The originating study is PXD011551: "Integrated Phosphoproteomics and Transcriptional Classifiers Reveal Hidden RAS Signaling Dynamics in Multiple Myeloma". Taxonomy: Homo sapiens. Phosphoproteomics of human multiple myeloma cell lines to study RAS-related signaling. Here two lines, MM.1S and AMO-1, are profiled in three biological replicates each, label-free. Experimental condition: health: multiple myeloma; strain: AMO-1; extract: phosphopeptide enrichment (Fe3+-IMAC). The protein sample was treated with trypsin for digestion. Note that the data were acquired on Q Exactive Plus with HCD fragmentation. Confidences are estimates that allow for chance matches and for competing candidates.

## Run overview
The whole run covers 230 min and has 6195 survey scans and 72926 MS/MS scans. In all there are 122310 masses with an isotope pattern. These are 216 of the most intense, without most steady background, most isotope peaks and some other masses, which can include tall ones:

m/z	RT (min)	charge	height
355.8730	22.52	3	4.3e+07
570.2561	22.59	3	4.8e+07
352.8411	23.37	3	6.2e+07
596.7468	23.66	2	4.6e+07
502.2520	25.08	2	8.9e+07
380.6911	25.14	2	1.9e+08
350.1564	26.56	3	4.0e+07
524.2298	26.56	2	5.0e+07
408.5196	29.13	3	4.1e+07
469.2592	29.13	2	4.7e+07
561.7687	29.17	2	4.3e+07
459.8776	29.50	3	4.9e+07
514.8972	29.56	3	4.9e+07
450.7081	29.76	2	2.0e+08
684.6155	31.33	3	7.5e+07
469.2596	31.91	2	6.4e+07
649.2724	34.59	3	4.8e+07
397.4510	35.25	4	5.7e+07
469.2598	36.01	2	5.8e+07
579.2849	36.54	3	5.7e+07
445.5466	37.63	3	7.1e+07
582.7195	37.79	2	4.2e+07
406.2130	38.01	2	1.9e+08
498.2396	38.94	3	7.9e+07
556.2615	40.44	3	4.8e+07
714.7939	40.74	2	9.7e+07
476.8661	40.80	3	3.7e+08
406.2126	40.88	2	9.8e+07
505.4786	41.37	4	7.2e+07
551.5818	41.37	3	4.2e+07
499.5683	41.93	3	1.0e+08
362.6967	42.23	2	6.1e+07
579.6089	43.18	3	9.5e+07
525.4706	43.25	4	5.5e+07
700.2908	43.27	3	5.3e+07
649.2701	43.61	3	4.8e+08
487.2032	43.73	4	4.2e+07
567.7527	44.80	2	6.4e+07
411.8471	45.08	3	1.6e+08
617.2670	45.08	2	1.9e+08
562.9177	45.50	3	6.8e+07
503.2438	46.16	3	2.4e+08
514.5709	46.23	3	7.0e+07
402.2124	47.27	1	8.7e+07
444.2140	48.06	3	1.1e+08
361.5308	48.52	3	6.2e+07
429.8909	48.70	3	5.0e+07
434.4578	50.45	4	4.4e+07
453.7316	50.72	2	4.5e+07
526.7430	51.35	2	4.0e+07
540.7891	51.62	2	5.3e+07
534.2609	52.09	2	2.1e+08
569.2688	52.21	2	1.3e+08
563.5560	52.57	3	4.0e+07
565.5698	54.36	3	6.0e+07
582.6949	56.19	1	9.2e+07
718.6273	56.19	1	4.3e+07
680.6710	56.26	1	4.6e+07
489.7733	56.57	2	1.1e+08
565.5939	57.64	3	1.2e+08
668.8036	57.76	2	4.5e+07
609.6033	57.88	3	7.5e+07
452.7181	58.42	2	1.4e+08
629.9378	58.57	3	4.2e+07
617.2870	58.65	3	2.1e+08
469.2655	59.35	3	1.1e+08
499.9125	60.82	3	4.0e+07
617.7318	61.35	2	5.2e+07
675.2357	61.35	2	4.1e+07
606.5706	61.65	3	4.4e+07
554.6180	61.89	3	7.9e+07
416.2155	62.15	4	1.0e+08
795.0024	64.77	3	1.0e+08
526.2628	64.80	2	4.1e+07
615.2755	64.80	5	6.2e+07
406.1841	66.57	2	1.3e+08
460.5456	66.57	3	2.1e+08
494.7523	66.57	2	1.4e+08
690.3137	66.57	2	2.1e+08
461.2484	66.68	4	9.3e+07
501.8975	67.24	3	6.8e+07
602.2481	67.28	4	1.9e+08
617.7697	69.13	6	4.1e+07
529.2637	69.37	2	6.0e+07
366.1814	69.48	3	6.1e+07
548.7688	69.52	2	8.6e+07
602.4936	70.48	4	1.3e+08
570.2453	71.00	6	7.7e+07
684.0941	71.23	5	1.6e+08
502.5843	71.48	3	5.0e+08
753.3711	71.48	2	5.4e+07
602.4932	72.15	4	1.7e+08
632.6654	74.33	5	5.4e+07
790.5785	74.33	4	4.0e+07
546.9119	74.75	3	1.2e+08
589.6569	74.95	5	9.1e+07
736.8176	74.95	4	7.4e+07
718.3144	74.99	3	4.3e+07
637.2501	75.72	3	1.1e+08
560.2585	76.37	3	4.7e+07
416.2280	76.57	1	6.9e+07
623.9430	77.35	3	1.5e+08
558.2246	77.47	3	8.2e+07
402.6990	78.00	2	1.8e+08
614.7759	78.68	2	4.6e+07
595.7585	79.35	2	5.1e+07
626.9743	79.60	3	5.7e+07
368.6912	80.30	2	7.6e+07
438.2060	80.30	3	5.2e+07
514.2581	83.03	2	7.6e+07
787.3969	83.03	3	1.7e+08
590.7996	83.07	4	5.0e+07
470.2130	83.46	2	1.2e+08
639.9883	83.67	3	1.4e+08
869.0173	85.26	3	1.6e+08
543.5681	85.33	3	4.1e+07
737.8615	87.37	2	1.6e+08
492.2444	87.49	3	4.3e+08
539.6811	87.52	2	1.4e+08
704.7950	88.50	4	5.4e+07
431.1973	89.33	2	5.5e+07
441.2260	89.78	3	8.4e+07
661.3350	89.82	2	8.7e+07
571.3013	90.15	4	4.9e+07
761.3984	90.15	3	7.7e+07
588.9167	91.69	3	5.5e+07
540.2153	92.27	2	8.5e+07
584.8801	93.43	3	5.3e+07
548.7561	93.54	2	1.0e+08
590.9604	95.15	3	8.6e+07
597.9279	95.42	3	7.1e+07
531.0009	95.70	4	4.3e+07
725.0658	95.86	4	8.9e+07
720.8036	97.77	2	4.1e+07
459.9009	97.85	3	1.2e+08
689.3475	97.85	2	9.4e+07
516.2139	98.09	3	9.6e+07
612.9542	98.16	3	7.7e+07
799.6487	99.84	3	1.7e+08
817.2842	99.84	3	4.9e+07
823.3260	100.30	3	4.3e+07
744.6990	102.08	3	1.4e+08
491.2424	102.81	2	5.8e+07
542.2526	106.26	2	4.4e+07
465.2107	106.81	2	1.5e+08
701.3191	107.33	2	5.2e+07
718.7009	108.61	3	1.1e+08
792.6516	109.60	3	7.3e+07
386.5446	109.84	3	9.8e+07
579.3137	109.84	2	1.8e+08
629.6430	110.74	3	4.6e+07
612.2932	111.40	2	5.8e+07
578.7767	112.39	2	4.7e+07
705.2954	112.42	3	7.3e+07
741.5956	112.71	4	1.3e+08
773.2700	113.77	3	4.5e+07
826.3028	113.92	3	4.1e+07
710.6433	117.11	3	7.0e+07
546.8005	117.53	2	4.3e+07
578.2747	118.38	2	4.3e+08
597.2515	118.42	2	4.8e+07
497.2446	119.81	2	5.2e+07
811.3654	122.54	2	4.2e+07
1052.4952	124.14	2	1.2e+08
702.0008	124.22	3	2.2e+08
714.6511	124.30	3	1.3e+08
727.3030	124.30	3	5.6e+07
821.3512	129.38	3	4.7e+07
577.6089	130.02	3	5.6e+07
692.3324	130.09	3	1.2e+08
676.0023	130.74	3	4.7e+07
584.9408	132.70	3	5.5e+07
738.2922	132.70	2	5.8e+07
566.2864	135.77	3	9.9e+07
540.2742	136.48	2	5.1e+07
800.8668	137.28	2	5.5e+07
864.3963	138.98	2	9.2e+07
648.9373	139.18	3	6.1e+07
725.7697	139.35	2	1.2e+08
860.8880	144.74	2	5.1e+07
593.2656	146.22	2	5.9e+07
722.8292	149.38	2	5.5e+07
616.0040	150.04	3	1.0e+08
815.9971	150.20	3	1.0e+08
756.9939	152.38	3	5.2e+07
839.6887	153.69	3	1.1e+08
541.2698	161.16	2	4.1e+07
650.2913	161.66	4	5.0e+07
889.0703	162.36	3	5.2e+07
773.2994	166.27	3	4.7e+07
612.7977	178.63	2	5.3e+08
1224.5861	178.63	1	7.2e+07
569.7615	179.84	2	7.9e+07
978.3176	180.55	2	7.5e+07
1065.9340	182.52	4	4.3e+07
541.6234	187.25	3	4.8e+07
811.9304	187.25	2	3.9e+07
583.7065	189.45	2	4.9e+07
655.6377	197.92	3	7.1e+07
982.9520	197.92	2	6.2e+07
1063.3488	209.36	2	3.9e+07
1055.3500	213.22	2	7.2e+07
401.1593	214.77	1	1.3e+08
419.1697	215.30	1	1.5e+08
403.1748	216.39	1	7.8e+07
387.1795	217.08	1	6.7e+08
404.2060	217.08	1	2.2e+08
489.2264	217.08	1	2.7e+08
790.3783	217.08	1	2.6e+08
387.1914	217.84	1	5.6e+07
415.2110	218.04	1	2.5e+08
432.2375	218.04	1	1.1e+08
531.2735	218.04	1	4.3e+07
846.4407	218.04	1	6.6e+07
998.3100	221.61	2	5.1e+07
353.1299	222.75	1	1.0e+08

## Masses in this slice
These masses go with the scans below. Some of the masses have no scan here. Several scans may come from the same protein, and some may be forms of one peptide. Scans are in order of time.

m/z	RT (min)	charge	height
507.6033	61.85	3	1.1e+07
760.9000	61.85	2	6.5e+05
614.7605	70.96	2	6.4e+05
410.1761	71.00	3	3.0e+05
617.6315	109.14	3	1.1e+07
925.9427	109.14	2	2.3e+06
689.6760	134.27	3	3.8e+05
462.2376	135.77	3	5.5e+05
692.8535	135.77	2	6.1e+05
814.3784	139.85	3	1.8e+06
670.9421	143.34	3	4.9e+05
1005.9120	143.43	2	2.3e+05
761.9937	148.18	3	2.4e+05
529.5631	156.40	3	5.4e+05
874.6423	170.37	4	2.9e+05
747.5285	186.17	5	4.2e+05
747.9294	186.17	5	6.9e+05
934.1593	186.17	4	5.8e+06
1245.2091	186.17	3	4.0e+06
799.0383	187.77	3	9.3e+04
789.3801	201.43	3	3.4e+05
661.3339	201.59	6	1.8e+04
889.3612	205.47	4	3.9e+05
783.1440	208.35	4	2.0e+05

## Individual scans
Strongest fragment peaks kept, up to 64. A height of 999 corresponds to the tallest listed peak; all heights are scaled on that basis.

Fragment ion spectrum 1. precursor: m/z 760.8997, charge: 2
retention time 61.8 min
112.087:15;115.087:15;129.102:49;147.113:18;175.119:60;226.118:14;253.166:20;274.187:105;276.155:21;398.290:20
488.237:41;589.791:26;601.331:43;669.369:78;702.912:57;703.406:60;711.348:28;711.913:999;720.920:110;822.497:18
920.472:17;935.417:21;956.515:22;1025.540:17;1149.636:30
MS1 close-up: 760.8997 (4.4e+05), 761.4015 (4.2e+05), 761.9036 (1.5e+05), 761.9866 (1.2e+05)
Fragment assignments:
175.119  y(1)
274.187  y(2)
601.331  y(5)
956.515  y(8)
398.290  b(3)
920.472  b(7)
1025.540  y(9)-H3PO4
253.166  b(2)-NH3
822.497  b(7)-H3PO4
1149.636  b(10)-H3PO4
711.913  prec-H3PO4++
112.087  immonium R-NH3
Best match: IRKS[Phospho]NQIPTEVR (good)

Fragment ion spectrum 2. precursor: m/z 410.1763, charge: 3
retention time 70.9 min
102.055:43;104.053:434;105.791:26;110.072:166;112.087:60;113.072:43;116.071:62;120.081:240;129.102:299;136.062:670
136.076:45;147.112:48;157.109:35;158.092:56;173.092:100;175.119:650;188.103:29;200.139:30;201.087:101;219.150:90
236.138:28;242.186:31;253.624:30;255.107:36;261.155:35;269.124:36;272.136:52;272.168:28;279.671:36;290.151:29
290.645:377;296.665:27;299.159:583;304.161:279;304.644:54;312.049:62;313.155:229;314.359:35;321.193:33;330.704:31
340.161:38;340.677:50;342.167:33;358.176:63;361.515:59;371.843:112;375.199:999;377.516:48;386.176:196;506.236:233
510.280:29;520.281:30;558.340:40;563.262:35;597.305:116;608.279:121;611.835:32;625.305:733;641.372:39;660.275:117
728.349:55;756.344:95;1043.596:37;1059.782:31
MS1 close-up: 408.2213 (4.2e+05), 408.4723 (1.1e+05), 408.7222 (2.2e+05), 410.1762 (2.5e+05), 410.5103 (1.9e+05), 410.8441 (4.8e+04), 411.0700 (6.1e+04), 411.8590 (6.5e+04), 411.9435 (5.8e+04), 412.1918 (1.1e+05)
Fragment assignments:
175.119  y(1)
304.161  y(2)
375.199  y(3)
188.103  y(3)++
506.236  y(4)
253.624  y(4)++
563.262  y(5)
272.136  b(2)
386.176  b(3)
157.109  y(1)-H2O
158.092  y(1)-NH3
255.107  b(2)-NH3
625.305  b(6)-H3PO4
313.155  b(6)-H3PO4++
756.344  b(7)-H3PO4
377.516  prec-H3PO4+++
173.092  int AE-CO
201.087  int AE
102.055  immonium E
104.053  immonium M
112.087  immonium R-NH3
Best match: DRNLS[Phospho]GMAER (firm)

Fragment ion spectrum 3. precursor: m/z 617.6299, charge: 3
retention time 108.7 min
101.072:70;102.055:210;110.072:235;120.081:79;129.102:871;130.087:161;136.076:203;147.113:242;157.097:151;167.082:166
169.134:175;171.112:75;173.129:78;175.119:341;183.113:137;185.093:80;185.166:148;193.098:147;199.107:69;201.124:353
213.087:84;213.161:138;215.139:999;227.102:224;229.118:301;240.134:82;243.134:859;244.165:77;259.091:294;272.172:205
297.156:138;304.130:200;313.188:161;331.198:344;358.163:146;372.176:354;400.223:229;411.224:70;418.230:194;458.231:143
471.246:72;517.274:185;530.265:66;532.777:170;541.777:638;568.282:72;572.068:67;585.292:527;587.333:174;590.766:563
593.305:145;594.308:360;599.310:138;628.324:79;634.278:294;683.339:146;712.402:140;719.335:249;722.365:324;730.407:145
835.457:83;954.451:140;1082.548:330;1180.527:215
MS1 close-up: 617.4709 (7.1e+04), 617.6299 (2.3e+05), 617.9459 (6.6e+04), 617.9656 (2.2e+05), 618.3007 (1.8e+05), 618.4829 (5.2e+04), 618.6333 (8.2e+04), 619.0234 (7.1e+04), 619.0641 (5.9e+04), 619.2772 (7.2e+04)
Fragment assignments:
147.113  y(1)
331.198  y(3)
418.230  y(4)
730.407  y(7)
1180.527  y(11)
590.766  y(11)++
634.278  y(12)++
243.134  b(2)
372.176  b(3)
471.246  b(4)
129.102  y(1)-H2O
130.087  y(1)-NH3
313.188  y(3)-H2O
157.097  y(3)-H2O++
400.223  y(4)-H2O
712.402  y(7)-H2O
1082.548  y(11)-H3PO4
541.777  y(11)-H3PO4++
585.292  y(12)-H3PO4++
215.139  a(2)
167.082  int SP-H2O
173.129  int LS-CO
183.113  int LS-H2O
185.093  int SP
185.166  int VL-CO
199.107  int PE-CO
201.124  int LS
213.161  int VL
227.102  int PE
229.118  int EV
259.091  int EE
358.163  int EEV
102.055  immonium E
Best match: IEEVLSPEGS[Phospho]PSKSPSK (good)

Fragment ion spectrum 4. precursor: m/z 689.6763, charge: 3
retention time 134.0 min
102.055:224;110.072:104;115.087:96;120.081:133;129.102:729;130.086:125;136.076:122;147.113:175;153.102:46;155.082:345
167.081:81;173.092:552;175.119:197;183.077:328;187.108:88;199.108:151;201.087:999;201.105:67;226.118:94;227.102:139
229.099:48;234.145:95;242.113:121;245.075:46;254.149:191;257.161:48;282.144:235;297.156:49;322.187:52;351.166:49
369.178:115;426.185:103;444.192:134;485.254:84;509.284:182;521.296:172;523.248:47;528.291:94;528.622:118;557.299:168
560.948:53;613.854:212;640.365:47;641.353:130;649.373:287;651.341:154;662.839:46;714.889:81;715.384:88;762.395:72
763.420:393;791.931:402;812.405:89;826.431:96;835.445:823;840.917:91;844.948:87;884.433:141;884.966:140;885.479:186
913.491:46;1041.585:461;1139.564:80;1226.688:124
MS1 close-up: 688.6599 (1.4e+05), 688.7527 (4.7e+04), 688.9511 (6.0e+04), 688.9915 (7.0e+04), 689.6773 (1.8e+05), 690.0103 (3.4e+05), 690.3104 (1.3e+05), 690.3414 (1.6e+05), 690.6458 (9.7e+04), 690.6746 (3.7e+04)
Fragment assignments:
147.113  y(1)
234.145  y(2)
1139.564  y(9)
662.839  y(11)++
812.405  y(14)++
840.917  y(15)++
884.433  y(16)++
201.087  b(2)
129.102  y(1)-H2O
130.086  y(1)-NH3
1041.585  y(9)-H3PO4
521.296  y(9)-H3PO4++
1226.688  y(11)-H3PO4
613.854  y(11)-H3PO4++
649.373  y(12)-H3PO4++
714.889  y(13)-H3PO4++
763.420  y(14)-H3PO4++
791.931  y(15)-H3PO4++
835.445  y(16)-H3PO4++
183.077  b(2)-H2O
282.144  b(3)-H2O
369.178  b(4)-H2O
523.248  b(6)-H2O
102.055  a(1)
173.092  a(2)
155.082  int GP
187.108  int VS
201.105  int PM-CO
226.118  int PQ
229.099  int PM
242.113  int SGP
257.161  int AGK
485.254  int PMAGK
120.081  immonium F
Best match: EAVSGPMAGKPFRPQS[Phospho]LSK (good)

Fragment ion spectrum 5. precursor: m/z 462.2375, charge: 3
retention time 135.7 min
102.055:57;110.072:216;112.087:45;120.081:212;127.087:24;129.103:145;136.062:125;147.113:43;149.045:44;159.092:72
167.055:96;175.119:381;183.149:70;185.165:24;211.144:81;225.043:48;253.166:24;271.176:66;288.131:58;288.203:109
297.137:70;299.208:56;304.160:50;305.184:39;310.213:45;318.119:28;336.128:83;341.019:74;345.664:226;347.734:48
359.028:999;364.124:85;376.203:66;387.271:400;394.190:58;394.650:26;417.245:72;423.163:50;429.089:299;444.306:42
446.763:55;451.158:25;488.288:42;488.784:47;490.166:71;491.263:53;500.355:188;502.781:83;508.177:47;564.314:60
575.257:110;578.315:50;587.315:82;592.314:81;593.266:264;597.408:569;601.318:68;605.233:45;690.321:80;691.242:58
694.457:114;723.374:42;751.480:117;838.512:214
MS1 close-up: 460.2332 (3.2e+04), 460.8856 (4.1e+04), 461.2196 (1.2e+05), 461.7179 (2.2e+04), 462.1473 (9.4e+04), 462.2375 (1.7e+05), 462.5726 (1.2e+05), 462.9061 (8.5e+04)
Fragment assignments:
175.119  y(1)
288.203  y(2)
387.271  y(3)
500.355  y(4)
597.408  y(5)
299.208  y(5)++
694.457  y(6)
347.734  y(6)++
751.480  y(7)
838.512  y(8)
488.288  y(9)++
691.242  b(6)
394.650  b(7)++
271.176  y(2)-NH3
587.315  y(11)-H3PO4++
593.266  b(6)-H3PO4
297.137  b(6)-H3PO4++
690.321  b(7)-H3PO4
345.664  b(7)-H3PO4++
394.190  b(8)-H3PO4++
183.149  int PI-CO
211.144  int PI
310.213  int PIV
102.055  immonium E
110.072  immonium H
112.087  immonium R-NH3
Best match: LS[Phospho]EHSGPPIVIR (firm)

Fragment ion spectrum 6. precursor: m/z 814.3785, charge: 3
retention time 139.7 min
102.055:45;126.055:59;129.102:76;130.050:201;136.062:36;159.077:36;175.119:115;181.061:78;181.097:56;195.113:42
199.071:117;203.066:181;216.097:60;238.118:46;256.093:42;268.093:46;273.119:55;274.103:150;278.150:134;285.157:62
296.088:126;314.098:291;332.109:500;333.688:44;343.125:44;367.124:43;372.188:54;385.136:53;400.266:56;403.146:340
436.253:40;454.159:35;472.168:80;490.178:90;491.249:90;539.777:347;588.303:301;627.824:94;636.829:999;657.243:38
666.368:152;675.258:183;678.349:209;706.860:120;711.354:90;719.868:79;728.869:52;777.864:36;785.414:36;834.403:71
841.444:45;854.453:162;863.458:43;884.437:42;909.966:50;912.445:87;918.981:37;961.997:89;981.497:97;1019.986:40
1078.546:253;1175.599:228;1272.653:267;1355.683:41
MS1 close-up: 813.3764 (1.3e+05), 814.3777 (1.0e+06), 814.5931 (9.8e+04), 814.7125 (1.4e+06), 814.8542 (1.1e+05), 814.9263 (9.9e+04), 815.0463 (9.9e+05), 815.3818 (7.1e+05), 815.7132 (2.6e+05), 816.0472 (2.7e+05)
Fragment assignments:
175.119  y(1)
666.368  y(5)
333.688  y(5)++
884.437  y(7)
981.497  y(8)
491.249  y(8)++
1078.546  y(9)
539.777  y(9)++
1175.599  y(10)
588.303  y(10)++
1272.653  y(11)
636.829  y(11)++
777.864  y(13)++
834.403  y(14)++
912.445  y(16)++
1019.986  y(18)++
130.050  b(1)
332.109  b(3)
403.146  b(4)
490.178  b(5)
675.258  b(7)
627.824  y(11)-H2O++
1355.683  y(12)-H3PO4
678.349  y(12)-H3PO4++
728.869  y(13)-H3PO4++
785.414  y(14)-H3PO4++
863.458  y(16)-H3PO4++
199.071  b(2)-H2O
314.098  b(3)-H2O
385.136  b(4)-H2O
472.168  b(5)-H2O
657.243  b(7)-H2O
102.055  a(1)
159.077  int AS
195.113  int PP
203.066  int SD
216.097  int SQ
256.093  int SDA-H2O
273.119  int SQG
274.103  int SDA
285.157  int QGV
372.188  int SQGV
Best match: [Acetyl]-SSDASQGVITT[Phospho]PPPPSMPHKER (firm)

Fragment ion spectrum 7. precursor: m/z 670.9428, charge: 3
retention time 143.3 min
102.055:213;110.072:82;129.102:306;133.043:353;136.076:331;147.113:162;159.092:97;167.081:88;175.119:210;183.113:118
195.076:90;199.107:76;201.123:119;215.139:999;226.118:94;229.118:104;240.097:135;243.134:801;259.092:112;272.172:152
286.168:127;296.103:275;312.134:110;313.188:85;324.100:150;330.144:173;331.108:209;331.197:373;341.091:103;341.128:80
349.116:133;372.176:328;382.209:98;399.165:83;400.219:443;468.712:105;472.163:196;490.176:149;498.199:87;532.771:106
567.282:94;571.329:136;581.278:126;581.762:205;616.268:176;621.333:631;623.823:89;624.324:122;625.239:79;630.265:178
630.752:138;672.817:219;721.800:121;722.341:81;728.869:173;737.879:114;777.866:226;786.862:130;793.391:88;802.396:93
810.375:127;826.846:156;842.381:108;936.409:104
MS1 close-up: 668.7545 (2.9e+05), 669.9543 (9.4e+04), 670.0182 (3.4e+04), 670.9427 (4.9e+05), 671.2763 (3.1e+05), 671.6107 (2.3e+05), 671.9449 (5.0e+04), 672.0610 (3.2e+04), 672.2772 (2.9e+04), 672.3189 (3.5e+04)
Against scan 3, the neutral mass is about 159.94 Da heavier. The peaks in common include that scan's b(2), b(3), y(1) and y(3).
Fragment assignments:
147.113  y(1)
331.197  y(3)
498.199  y(4)
810.375  y(7)
630.752  y(11)++
243.134  b(2)
372.176  b(3)
129.102  y(1)-H2O
313.188  y(3)-H2O
400.219  y(4)-H3PO4
468.712  y(9)-H3PO4++
581.762  y(11)-H3PO4++
721.800  y(13)-H3PO4++
215.139  a(2)
102.055  immonium E
Best match: IEEVLS[Phospho]PEGS[Phospho]PSKS[Phospho]PSK (good)

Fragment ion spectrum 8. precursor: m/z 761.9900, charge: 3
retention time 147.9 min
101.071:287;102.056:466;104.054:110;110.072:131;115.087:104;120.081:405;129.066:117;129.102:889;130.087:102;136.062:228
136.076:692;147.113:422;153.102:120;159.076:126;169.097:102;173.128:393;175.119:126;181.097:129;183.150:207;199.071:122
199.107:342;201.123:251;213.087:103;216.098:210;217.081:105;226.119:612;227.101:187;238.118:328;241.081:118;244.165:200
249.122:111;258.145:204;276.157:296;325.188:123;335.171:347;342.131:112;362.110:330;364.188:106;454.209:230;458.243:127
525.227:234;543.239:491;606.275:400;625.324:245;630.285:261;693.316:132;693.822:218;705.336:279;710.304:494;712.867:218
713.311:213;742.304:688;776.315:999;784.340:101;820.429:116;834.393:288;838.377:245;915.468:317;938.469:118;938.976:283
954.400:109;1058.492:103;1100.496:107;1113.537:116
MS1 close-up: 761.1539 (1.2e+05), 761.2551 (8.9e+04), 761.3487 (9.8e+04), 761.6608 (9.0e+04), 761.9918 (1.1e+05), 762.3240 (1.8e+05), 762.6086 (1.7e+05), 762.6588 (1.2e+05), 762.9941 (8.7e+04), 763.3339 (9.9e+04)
Fragment assignments:
147.113  y(1)
276.157  y(2)
606.275  y(5)
705.336  y(6)
915.468  y(8)
458.243  y(8)++
199.107  b(2)
543.239  b(5)
129.102  y(1)-H2O
130.087  y(1)-NH3
258.145  y(2)-H2O
625.324  y(12)-H3PO4++
181.097  b(2)-H2O
525.227  b(5)-H2O
101.071  immonium Q
102.056  immonium E
Best match: TPESQPDT[Phospho]PPGT[Phospho]PLVSQDEK isolated at M+1 (good)

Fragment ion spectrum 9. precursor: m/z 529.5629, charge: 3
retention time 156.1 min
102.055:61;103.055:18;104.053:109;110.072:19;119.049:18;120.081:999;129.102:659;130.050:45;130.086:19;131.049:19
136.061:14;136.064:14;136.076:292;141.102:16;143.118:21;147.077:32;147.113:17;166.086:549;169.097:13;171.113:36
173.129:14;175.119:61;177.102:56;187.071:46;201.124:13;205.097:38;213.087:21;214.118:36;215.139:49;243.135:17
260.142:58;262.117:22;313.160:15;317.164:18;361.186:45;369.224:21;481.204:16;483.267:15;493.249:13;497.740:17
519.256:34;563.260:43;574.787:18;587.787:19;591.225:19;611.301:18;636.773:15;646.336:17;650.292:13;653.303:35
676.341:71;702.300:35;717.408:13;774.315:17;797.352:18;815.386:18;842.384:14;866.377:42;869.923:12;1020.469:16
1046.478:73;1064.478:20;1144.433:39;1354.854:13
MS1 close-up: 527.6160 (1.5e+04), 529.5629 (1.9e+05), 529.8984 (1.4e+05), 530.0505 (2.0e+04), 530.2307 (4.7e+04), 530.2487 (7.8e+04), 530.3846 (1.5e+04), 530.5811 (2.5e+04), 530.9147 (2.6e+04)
Fragment assignments:
166.086  y(1)
774.315  y(6)
260.142  b(2)
317.164  b(3)
650.292  b(6)
676.341  y(6)-H3PO4
563.260  b(10)-H3PO4++
702.300  b(12)-H2O++
177.102  int GF-CO
187.071  int GE
205.097  int GF
262.117  int GFG
102.055  immonium E
104.053  immonium M
120.081  immonium F
136.076  immonium Y
Best match: MKGFGEYSRS[Phospho]PTF (good); alternatively MKGFGEYS[Phospho]RSPTF (speculative)

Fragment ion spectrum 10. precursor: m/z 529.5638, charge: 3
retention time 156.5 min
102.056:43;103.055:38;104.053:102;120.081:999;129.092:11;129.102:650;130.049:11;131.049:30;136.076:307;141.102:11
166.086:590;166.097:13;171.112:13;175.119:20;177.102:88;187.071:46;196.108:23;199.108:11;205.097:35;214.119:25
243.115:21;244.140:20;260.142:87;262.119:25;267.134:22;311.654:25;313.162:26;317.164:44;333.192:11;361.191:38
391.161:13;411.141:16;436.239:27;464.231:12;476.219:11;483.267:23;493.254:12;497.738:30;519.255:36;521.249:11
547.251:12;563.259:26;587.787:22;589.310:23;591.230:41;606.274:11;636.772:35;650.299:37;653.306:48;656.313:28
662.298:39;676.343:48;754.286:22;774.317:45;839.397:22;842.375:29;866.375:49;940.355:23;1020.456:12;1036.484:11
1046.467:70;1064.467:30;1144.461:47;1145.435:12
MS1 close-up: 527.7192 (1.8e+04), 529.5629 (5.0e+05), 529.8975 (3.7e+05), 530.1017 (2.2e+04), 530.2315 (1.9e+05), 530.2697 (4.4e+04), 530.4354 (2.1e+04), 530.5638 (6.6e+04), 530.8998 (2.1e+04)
The same precursor as scan 9 and at about the same time. The peaks in common include scan 9's b(2), b(3), b(6), y(1) and y(6).
Fragment assignments:
166.086  y(1)
267.134  y(2)
774.317  y(6)
260.142  b(2)
317.164  b(3)
464.231  b(4)
521.249  b(5)
650.299  b(6)
589.310  y(5)-H3PO4
676.343  y(6)-H3PO4
839.397  y(7)-H3PO4
243.115  b(2)-NH3
563.259  b(10)-H3PO4++
436.239  a(4)
171.112  int PT-CO
177.102  int GF-CO
187.071  int GE
199.108  int PT
205.097  int GF
244.140  int SR
262.119  int GFG
333.192  int KGF
391.161  int GFGE
411.141  int SRS[Phospho]
102.056  immonium E
104.053  immonium M
120.081  immonium F
136.076  immonium Y
Best match: MKGFGEYSRS[Phospho]PTF (good)

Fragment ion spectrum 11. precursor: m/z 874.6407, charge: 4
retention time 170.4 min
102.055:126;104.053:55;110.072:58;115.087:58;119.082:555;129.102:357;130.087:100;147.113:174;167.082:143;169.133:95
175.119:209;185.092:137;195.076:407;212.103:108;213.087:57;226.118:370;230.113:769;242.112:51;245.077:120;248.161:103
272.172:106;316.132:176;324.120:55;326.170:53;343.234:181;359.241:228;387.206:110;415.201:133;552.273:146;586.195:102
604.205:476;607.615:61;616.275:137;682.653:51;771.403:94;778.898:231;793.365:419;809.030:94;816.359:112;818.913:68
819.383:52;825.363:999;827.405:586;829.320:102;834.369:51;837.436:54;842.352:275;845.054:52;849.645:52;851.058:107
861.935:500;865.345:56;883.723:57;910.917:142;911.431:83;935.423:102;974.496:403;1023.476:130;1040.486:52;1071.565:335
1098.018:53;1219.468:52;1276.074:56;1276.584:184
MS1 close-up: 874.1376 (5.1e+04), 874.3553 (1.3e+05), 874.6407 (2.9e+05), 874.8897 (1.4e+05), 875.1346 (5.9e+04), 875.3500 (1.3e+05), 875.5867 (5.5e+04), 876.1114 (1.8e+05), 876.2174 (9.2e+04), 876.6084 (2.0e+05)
Fragment assignments:
175.119  y(1)
359.241  y(3)
837.436  y(7)
974.496  y(8)
1071.565  y(9)
778.898  y(13)++
910.917  y(15)++
607.615  y(15)+++
1023.476  y(17)++
682.653  y(17)+++
883.723  y(23)+++
230.113  b(2)
861.935  y(15)-H3PO4++
1276.074  y(23)-H3PO4++
212.103  b(2)-H2O
213.087  b(2)-NH3
849.645  prec-H3PO4++++
242.112  int PGS
316.132  int PSM
415.201  int PSMV
604.205  int PGSC[Carbamidomethyl]SD
616.275  int PSMVSN
102.055  immonium E
104.053  immonium M
110.072  immonium H
1276.584  y(23)-H3PO4++ isotope
Best match: TQPSMVSNPGSC[Carbamidomethyl]SDPQPS[Phospho]PEMKPHSYLDAIR isolated at M+2 (good)

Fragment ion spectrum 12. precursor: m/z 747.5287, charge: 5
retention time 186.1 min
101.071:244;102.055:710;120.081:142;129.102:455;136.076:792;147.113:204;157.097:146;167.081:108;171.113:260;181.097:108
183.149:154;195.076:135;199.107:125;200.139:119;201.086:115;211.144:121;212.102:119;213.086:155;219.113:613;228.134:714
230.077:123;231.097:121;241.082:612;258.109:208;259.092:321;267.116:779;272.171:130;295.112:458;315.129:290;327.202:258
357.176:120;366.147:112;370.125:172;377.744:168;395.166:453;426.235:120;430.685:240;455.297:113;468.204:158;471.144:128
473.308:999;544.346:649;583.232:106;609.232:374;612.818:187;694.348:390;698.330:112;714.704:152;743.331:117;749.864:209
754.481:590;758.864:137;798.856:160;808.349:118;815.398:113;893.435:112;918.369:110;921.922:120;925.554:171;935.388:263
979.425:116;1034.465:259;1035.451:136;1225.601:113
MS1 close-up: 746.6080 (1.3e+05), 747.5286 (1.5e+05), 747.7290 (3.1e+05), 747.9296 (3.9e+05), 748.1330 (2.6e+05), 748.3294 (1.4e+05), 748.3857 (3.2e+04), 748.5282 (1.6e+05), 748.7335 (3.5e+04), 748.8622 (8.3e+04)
Fragment assignments:
147.113  y(1)
473.308  y(4)
544.346  y(5)
754.481  y(7)
377.744  y(7)++
925.554  y(9)
743.331  y(13)++
295.112  b(2)
366.147  b(3)
609.232  b(5)
935.388  b(9)
1034.465  b(10)
129.102  y(1)-H2O
455.297  y(4)-H2O
612.818  y(12)-H3PO4++
694.348  y(13)-H3PO4++
758.864  y(14)-H3PO4++
798.856  y(14)-H2O++
815.398  y(15)-H3PO4++
918.369  b(9)-NH3
267.116  a(2)
157.097  int GV
171.113  int PT-CO
181.097  int PT-H2O
183.149  int PI-CO
199.107  int PT
200.139  int VQ-CO
201.086  int AE
211.144  int PI
212.102  int NP
228.134  int VQ
230.077  int DN
231.097  int EE-CO
241.082  int EE-H2O
258.109  int QE
259.092  int EE
315.129  int AEN
327.202  int VVQ
357.176  int VQE
426.235  int PTAGV
101.071  immonium Q
102.055  immonium E
136.076  immonium Y
Best match: YMAENPTAGVVQEEEEDNLEYDS[Phospho]DGNPIAPTKK (good)

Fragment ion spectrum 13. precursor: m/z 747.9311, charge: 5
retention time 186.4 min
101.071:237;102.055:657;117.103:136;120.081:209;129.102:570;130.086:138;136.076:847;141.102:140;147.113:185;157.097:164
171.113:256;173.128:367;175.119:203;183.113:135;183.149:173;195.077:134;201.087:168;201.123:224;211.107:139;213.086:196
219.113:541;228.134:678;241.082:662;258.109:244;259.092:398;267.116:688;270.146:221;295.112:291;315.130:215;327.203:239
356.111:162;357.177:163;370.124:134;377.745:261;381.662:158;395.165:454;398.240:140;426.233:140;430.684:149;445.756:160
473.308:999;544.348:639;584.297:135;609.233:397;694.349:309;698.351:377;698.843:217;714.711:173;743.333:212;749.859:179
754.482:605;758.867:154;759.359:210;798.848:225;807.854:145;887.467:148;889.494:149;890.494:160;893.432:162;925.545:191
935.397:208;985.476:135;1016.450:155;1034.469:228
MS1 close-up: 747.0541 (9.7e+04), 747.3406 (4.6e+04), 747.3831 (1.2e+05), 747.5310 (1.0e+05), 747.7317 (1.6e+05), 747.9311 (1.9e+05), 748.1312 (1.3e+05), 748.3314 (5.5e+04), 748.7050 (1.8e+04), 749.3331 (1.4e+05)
Fragment assignments:
147.113  y(1)
473.308  y(4)
544.348  y(5)
754.482  y(7)
377.745  y(7)++
925.545  y(9)
743.333  y(13)++
807.854  y(14)++
295.112  b(2)
609.233  b(5)
935.397  b(9)
1034.469  b(10)
129.102  y(1)-H2O
130.086  y(1)-NH3
694.349  y(13)-H3PO4++
758.867  y(14)-H3PO4++
798.848  y(14)-H2O++
1016.450  b(10)-H2O
267.116  a(2)
228.134  int AGV
270.146  int PTA
315.130  int AEN
327.203  int VVQ
357.177  int VQE
398.240  int APTK
426.233  int PTAGV
101.071  immonium Q
102.055  immonium E
136.076  immonium Y
Best match: YMAENPTAGVVQEEEEDNLEYDS[Phospho]DGNPIAPTKK isolated at M+2 (fair); alternatively YMAENPTAGVVQEEEEDNLEY[Phospho]DSDGNPIAPTKK isolated at M+2 (speculative)

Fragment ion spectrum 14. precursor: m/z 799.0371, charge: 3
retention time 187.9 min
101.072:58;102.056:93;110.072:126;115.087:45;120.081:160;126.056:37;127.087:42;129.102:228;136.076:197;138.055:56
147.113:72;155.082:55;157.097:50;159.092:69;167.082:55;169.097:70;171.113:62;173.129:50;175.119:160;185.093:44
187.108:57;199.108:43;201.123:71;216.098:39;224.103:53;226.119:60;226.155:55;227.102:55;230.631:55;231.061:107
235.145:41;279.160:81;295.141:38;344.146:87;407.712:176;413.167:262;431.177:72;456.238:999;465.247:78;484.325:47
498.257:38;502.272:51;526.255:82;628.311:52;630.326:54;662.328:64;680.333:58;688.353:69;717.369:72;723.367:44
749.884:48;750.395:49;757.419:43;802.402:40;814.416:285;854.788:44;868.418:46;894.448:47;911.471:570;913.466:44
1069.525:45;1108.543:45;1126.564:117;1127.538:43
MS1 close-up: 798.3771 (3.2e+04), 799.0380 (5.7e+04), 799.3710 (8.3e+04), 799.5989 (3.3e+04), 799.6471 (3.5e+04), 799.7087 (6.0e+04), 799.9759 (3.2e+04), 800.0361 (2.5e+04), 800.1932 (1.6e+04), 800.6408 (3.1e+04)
Fragment assignments:
175.119  y(1)
502.272  y(4)
630.326  y(5)
717.369  y(6)
814.416  y(7)
407.712  y(7)++
911.471  y(8)
456.238  y(8)++
1069.525  y(10)
1126.564  y(11)
231.061  b(2)
344.146  b(3)
431.177  b(4)
894.448  y(8)-NH3
1108.543  y(11)-H2O
688.353  y(14)-H2O++
413.167  b(4)-H2O
526.255  b(5)-H2O
127.087  int PG-CO
155.082  int PG
157.097  int PS-CO
167.082  int PS-H2O
171.113  int GL
173.129  int LS-CO
185.093  int PS
199.108  int TP
201.123  int LS
216.098  int SQ
101.072  immonium Q
136.076  immonium Y
Best match: DDLSLYGAS[Phospho]PGLGGTPPSQNNVR (good); alternatively DDLSLY[Phospho]GASPGLGGTPPSQNNVR (speculative)

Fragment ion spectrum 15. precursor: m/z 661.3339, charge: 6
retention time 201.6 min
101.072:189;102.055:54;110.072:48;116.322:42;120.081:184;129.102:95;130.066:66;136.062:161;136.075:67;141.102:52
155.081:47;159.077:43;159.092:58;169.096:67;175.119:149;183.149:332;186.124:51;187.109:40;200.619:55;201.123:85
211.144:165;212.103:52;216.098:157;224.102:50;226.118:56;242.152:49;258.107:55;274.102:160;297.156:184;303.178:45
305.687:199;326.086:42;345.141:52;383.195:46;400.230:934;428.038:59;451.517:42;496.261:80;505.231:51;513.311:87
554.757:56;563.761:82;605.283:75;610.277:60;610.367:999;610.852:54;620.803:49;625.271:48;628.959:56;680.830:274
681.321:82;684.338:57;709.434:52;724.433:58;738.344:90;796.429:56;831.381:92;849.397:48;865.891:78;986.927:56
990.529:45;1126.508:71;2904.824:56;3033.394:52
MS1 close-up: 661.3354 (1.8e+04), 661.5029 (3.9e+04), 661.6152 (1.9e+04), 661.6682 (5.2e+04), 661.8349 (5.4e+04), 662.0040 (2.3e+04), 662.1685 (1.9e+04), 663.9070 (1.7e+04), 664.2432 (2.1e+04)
Fragment assignments:
175.119  y(1)
303.178  y(3)
400.230  y(4)
200.619  y(4)++
513.311  y(5)
610.367  y(6)
305.687  y(6)++
709.434  y(7)
129.102  b(2)++
1126.508  b(9)
563.761  b(9)++
684.338  b(11)++
554.757  b(9)-H2O++
141.102  int PA-CO
159.077  int TG
169.096  int PA
183.149  int LP-CO
201.123  int TV
211.144  int LP
216.098  int SQ
226.118  int PAG
242.152  int IQ
258.107  int QE
274.102  int TGD
297.156  int PAQ
345.141  int SQE
101.072  immonium Q
102.055  immonium E
Best match: KKS[Phospho]MEELTVIQC[Carbamidomethyl]TSQELPAQTGLLSQTGDVPLPAGR (fair); alternatively KKSMEELT[Phospho]VIQC[Carbamidomethyl]TSQELPAQTGLLSQTGDVPLPAGR (speculative)

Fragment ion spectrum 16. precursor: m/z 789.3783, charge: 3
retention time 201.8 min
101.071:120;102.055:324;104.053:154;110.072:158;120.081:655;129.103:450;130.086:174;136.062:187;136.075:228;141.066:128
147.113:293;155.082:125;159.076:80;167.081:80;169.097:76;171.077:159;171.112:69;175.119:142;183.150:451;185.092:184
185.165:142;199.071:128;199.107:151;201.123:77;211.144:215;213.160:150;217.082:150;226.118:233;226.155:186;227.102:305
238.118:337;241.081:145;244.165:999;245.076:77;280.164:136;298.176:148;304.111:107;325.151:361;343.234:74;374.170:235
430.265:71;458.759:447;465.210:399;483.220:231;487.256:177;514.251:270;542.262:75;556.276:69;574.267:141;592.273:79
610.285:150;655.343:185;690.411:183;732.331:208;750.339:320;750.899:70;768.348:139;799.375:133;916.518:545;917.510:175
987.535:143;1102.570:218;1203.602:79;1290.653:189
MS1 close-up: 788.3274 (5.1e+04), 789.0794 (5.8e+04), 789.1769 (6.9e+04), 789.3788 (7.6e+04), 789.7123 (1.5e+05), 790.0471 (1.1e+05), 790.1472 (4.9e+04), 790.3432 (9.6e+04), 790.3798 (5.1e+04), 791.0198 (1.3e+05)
Fragment assignments:
147.113  y(1)
244.165  y(2)
343.234  y(3)
430.265  y(4)
690.411  y(6)
916.518  y(8)
458.759  y(8)++
987.535  y(9)
1102.570  y(10)
1203.602  y(11)
1290.653  y(12)
750.899  y(14)++
159.076  b(2)
129.103  y(1)-H2O
130.086  y(1)-NH3
226.155  y(2)-H2O
141.066  b(2)-H2O
238.118  b(3)-H2O
325.151  b(4)-H2O
483.220  b(6)-H2O
768.348  b(9)-H3PO4
167.081  int PS-H2O
169.097  int AP
183.150  int PL-CO
185.092  int PS
199.071  int TD-H2O
199.107  int PE-CO
201.123  int LS
211.144  int PL
217.082  int TD
227.102  int PE
280.164  int PLS-H2O
298.176  int PLS
304.111  int STD
374.170  int PEF
487.256  int PEFL
514.251  int PLSTD
102.055  immonium E
120.081  immonium F
Best match: SAPSSAPST[Phospho]PLSTDAPEFLSVPK (speculative); alternatively SAPSSAPS[Phospho]TPLSTDAPEFLSVPK (speculative); alternatively SAPSS[Phospho]APSTPLSTDAPEFLSVPK (speculative); alternatively SAPS[Phospho]SAPSTPLSTDAPEFLSVPK (speculative)

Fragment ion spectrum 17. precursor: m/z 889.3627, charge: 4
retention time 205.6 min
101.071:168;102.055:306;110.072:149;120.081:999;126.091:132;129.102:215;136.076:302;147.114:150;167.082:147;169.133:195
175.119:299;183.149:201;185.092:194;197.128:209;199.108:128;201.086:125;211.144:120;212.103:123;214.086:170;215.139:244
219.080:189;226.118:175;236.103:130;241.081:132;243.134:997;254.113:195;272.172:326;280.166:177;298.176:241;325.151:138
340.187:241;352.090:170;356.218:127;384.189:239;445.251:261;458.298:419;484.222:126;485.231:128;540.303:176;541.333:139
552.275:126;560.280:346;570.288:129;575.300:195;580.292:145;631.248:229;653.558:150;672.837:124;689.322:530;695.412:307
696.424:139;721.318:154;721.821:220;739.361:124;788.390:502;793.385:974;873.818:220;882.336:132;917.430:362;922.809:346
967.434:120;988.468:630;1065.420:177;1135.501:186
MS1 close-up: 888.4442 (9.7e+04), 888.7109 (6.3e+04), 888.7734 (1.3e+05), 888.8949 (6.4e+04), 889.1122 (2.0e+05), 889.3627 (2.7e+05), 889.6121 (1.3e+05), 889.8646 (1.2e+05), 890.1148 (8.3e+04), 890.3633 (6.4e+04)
Fragment assignments:
175.119  y(1)
445.251  y(4)
560.280  y(5)
689.322  y(6)
788.390  y(7)
917.430  y(8)
988.468  y(9)
1135.501  y(10)
653.558  b(16)+++
882.336  b(15)-H3PO4++
922.809  b(15)-NH3++
101.071  a(1)
340.187  int PLE
102.055  immonium E
110.072  immonium H
120.081  immonium F
Best match: QQFHSKPVDS[Phospho]DS[Phospho]DDDPLEAFM[Oxidation]AEVEDQAAR isolated at M+1 (speculative); alternatively QQFHS[Phospho]KPVDS[Phospho]DSDDDPLEAFM[Oxidation]AEVEDQAAR isolated at M+1 (speculative); alternatively QQFHS[Phospho]KPVDSDS[Phospho]DDDPLEAFM[Oxidation]AEVEDQAAR isolated at M+1 (speculative)

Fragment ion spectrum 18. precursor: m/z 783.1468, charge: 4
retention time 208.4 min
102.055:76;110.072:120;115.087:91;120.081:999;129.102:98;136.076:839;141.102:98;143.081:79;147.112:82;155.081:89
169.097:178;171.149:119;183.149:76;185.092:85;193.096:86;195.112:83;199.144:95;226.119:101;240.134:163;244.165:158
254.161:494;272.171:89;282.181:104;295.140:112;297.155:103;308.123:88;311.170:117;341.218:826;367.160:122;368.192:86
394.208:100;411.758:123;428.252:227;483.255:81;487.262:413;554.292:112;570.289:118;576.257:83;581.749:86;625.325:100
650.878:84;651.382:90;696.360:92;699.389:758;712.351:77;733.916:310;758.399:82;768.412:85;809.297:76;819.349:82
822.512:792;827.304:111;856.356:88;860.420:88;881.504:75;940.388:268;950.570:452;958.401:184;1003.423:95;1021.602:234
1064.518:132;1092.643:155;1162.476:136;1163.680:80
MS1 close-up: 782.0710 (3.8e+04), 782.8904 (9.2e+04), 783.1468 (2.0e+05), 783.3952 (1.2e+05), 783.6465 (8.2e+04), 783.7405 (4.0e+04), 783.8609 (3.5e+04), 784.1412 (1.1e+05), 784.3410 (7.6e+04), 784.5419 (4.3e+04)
Fragment assignments:
147.112  y(1)
244.165  y(2)
341.218  y(3)
428.252  y(4)
822.512  y(8)
411.758  y(8)++
950.570  y(10)
1021.602  y(11)
1092.643  y(12)
1163.680  y(13)
254.161  b(2)
958.401  b(8)
581.749  b(10)++
129.102  y(1)-H2O
827.304  b(7)-H2O
860.420  b(8)-H3PO4
940.388  b(8)-H2O
1064.518  b(10)-H3PO4
758.399  prec-H3PO4++++
115.087  int AA-CO
141.102  int PA-CO
143.081  int AA
169.097  int PA
185.092  int PS
195.112  int PP
226.119  int GAP
240.134  int PAA
282.181  int PAL
297.155  int AGAP
308.123  int GYS
311.170  int PAAA
483.255  int PAAATA
120.081  immonium F
136.076  immonium Y
Best match: RPSYS[Phospho]SSLFGYSPAAATAAAAAGAPALLSPPK isolated at M+1 (speculative); alternatively RPS[Phospho]YSSSLFGYSPAAATAAAAAGAPALLSPPK isolated at M+1 (speculative); alternatively RPSYSS[Phospho]SLFGYSPAAATAAAAAGAPALLSPPK isolated at M+1 (speculative)

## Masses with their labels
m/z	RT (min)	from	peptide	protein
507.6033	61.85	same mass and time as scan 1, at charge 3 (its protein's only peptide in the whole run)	IRKS[Phospho]NQIPTEVR	FUNDC2 (rests on one peptide)
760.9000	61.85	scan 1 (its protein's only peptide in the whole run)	IRKS[Phospho]NQIPTEVR	FUNDC2 (rests on one peptide)
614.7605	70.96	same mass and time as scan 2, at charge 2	DRNLS[Phospho]GMAER	MKRN2
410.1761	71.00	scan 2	DRNLS[Phospho]GMAER	MKRN2
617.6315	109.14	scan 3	IEEVLSPEGS[Phospho]PSKSPSK	ADD3
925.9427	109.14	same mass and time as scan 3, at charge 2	IEEVLSPEGS[Phospho]PSKSPSK	ADD3
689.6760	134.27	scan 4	EAVSGPMAGKPFRPQS[Phospho]LSK	Uncharacterized protein FLJ45252 (Q6ZSR9)
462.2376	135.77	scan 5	LS[Phospho]EHSGPPIVIR	C15orf39
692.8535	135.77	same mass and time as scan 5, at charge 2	LS[Phospho]EHSGPPIVIR	C15orf39
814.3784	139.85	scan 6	[Acetyl]-SSDASQGVITT[Phospho]PPPPSMPHKER	ADD3
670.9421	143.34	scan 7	IEEVLS[Phospho]PEGS[Phospho]PSKS[Phospho]PSK	ADD3
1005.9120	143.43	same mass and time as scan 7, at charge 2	IEEVLS[Phospho]PEGS[Phospho]PSKS[Phospho]PSK	ADD3
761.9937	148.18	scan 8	TPESQPDT[Phospho]PPGT[Phospho]PLVSQDEK isolated at M+1	PNKP
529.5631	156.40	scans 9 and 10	MKGFGEYSRS[Phospho]PTF	ABRAXAS1
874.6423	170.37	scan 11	TQPSMVSNPGSC[Carbamidomethyl]SDPQPS[Phospho]PEMKPHSYLDAIR isolated at M+2	MKRN2
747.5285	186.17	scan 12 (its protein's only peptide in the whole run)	YMAENPTAGVVQEEEEDNLEYDS[Phospho]DGNPIAPTKK	DDX42 (rests on one peptide)
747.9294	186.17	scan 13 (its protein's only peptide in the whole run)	YMAENPTAGVVQEEEEDNLEYDS[Phospho]DGNPIAPTKK isolated at M+2 (site uncertain)	DDX42 (rests on one peptide)
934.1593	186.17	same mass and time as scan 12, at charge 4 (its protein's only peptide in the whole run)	YMAENPTAGVVQEEEEDNLEYDS[Phospho]DGNPIAPTKK	DDX42 (rests on one peptide)
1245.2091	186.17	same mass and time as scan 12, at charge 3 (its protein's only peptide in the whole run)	YMAENPTAGVVQEEEEDNLEYDS[Phospho]DGNPIAPTKK	DDX42 (rests on one peptide)
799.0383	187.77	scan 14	DDLSLYGAS[Phospho]PGLGGTPPSQNNVR (site uncertain)	C15orf39
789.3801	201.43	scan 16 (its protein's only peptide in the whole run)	SAPSSAPST[Phospho]PLSTDAPEFLSVPK (site uncertain)	PITPNC1 (rests on one peptide)
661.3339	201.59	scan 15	KKS[Phospho]MEELTVIQC[Carbamidomethyl]TSQELPAQTGLLSQTGDVPLPAGR (site uncertain)	Uncharacterized protein FLJ45252 (Q6ZSR9)
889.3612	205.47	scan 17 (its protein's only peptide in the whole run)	QQFHSKPVDS[Phospho]DS[Phospho]DDDPLEAFM[Oxidation]AEVEDQAAR isolated at M+1 (site uncertain)	DDX42 (rests on one peptide)
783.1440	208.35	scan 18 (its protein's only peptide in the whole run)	RPSYS[Phospho]SSLFGYSPAAATAAAAAGAPALLSPPK isolated at M+1 (site uncertain)	ARID3B (rests on one peptide)

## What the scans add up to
- Scans 2 and 11: 2 peptides of E3 ubiquitin-protein ligase makorin-2 (MKRN2, Q9H000). These scans cover residues 111-120 and 122-152 of its 416 residues.
- Scans 3, 6 and 7: 2 peptides of Gamma-adducin (ADD3, Q9UEY8). These scans cover residues 2-23 and 668-684 of its 706 residues.
- Scans 4 and 15: 2 peptides of Uncharacterized protein FLJ45252 (Q6ZSR9). These scans cover residues 173-208 and 270-288 of its 355 residues.
- Scans 5 and 14: 2 peptides of Uncharacterized protein C15orf39 (C15orf39, Q6ZRI6). These scans cover residues 383-405 and 454-465 of its 1047 residues.
- Scans 12, 13 and 17: 2 peptides of ATP-dependent RNA helicase DDX42 (DDX42, Q86XP3). These scans cover residues 100-129 and 163-195 of its 938 residues.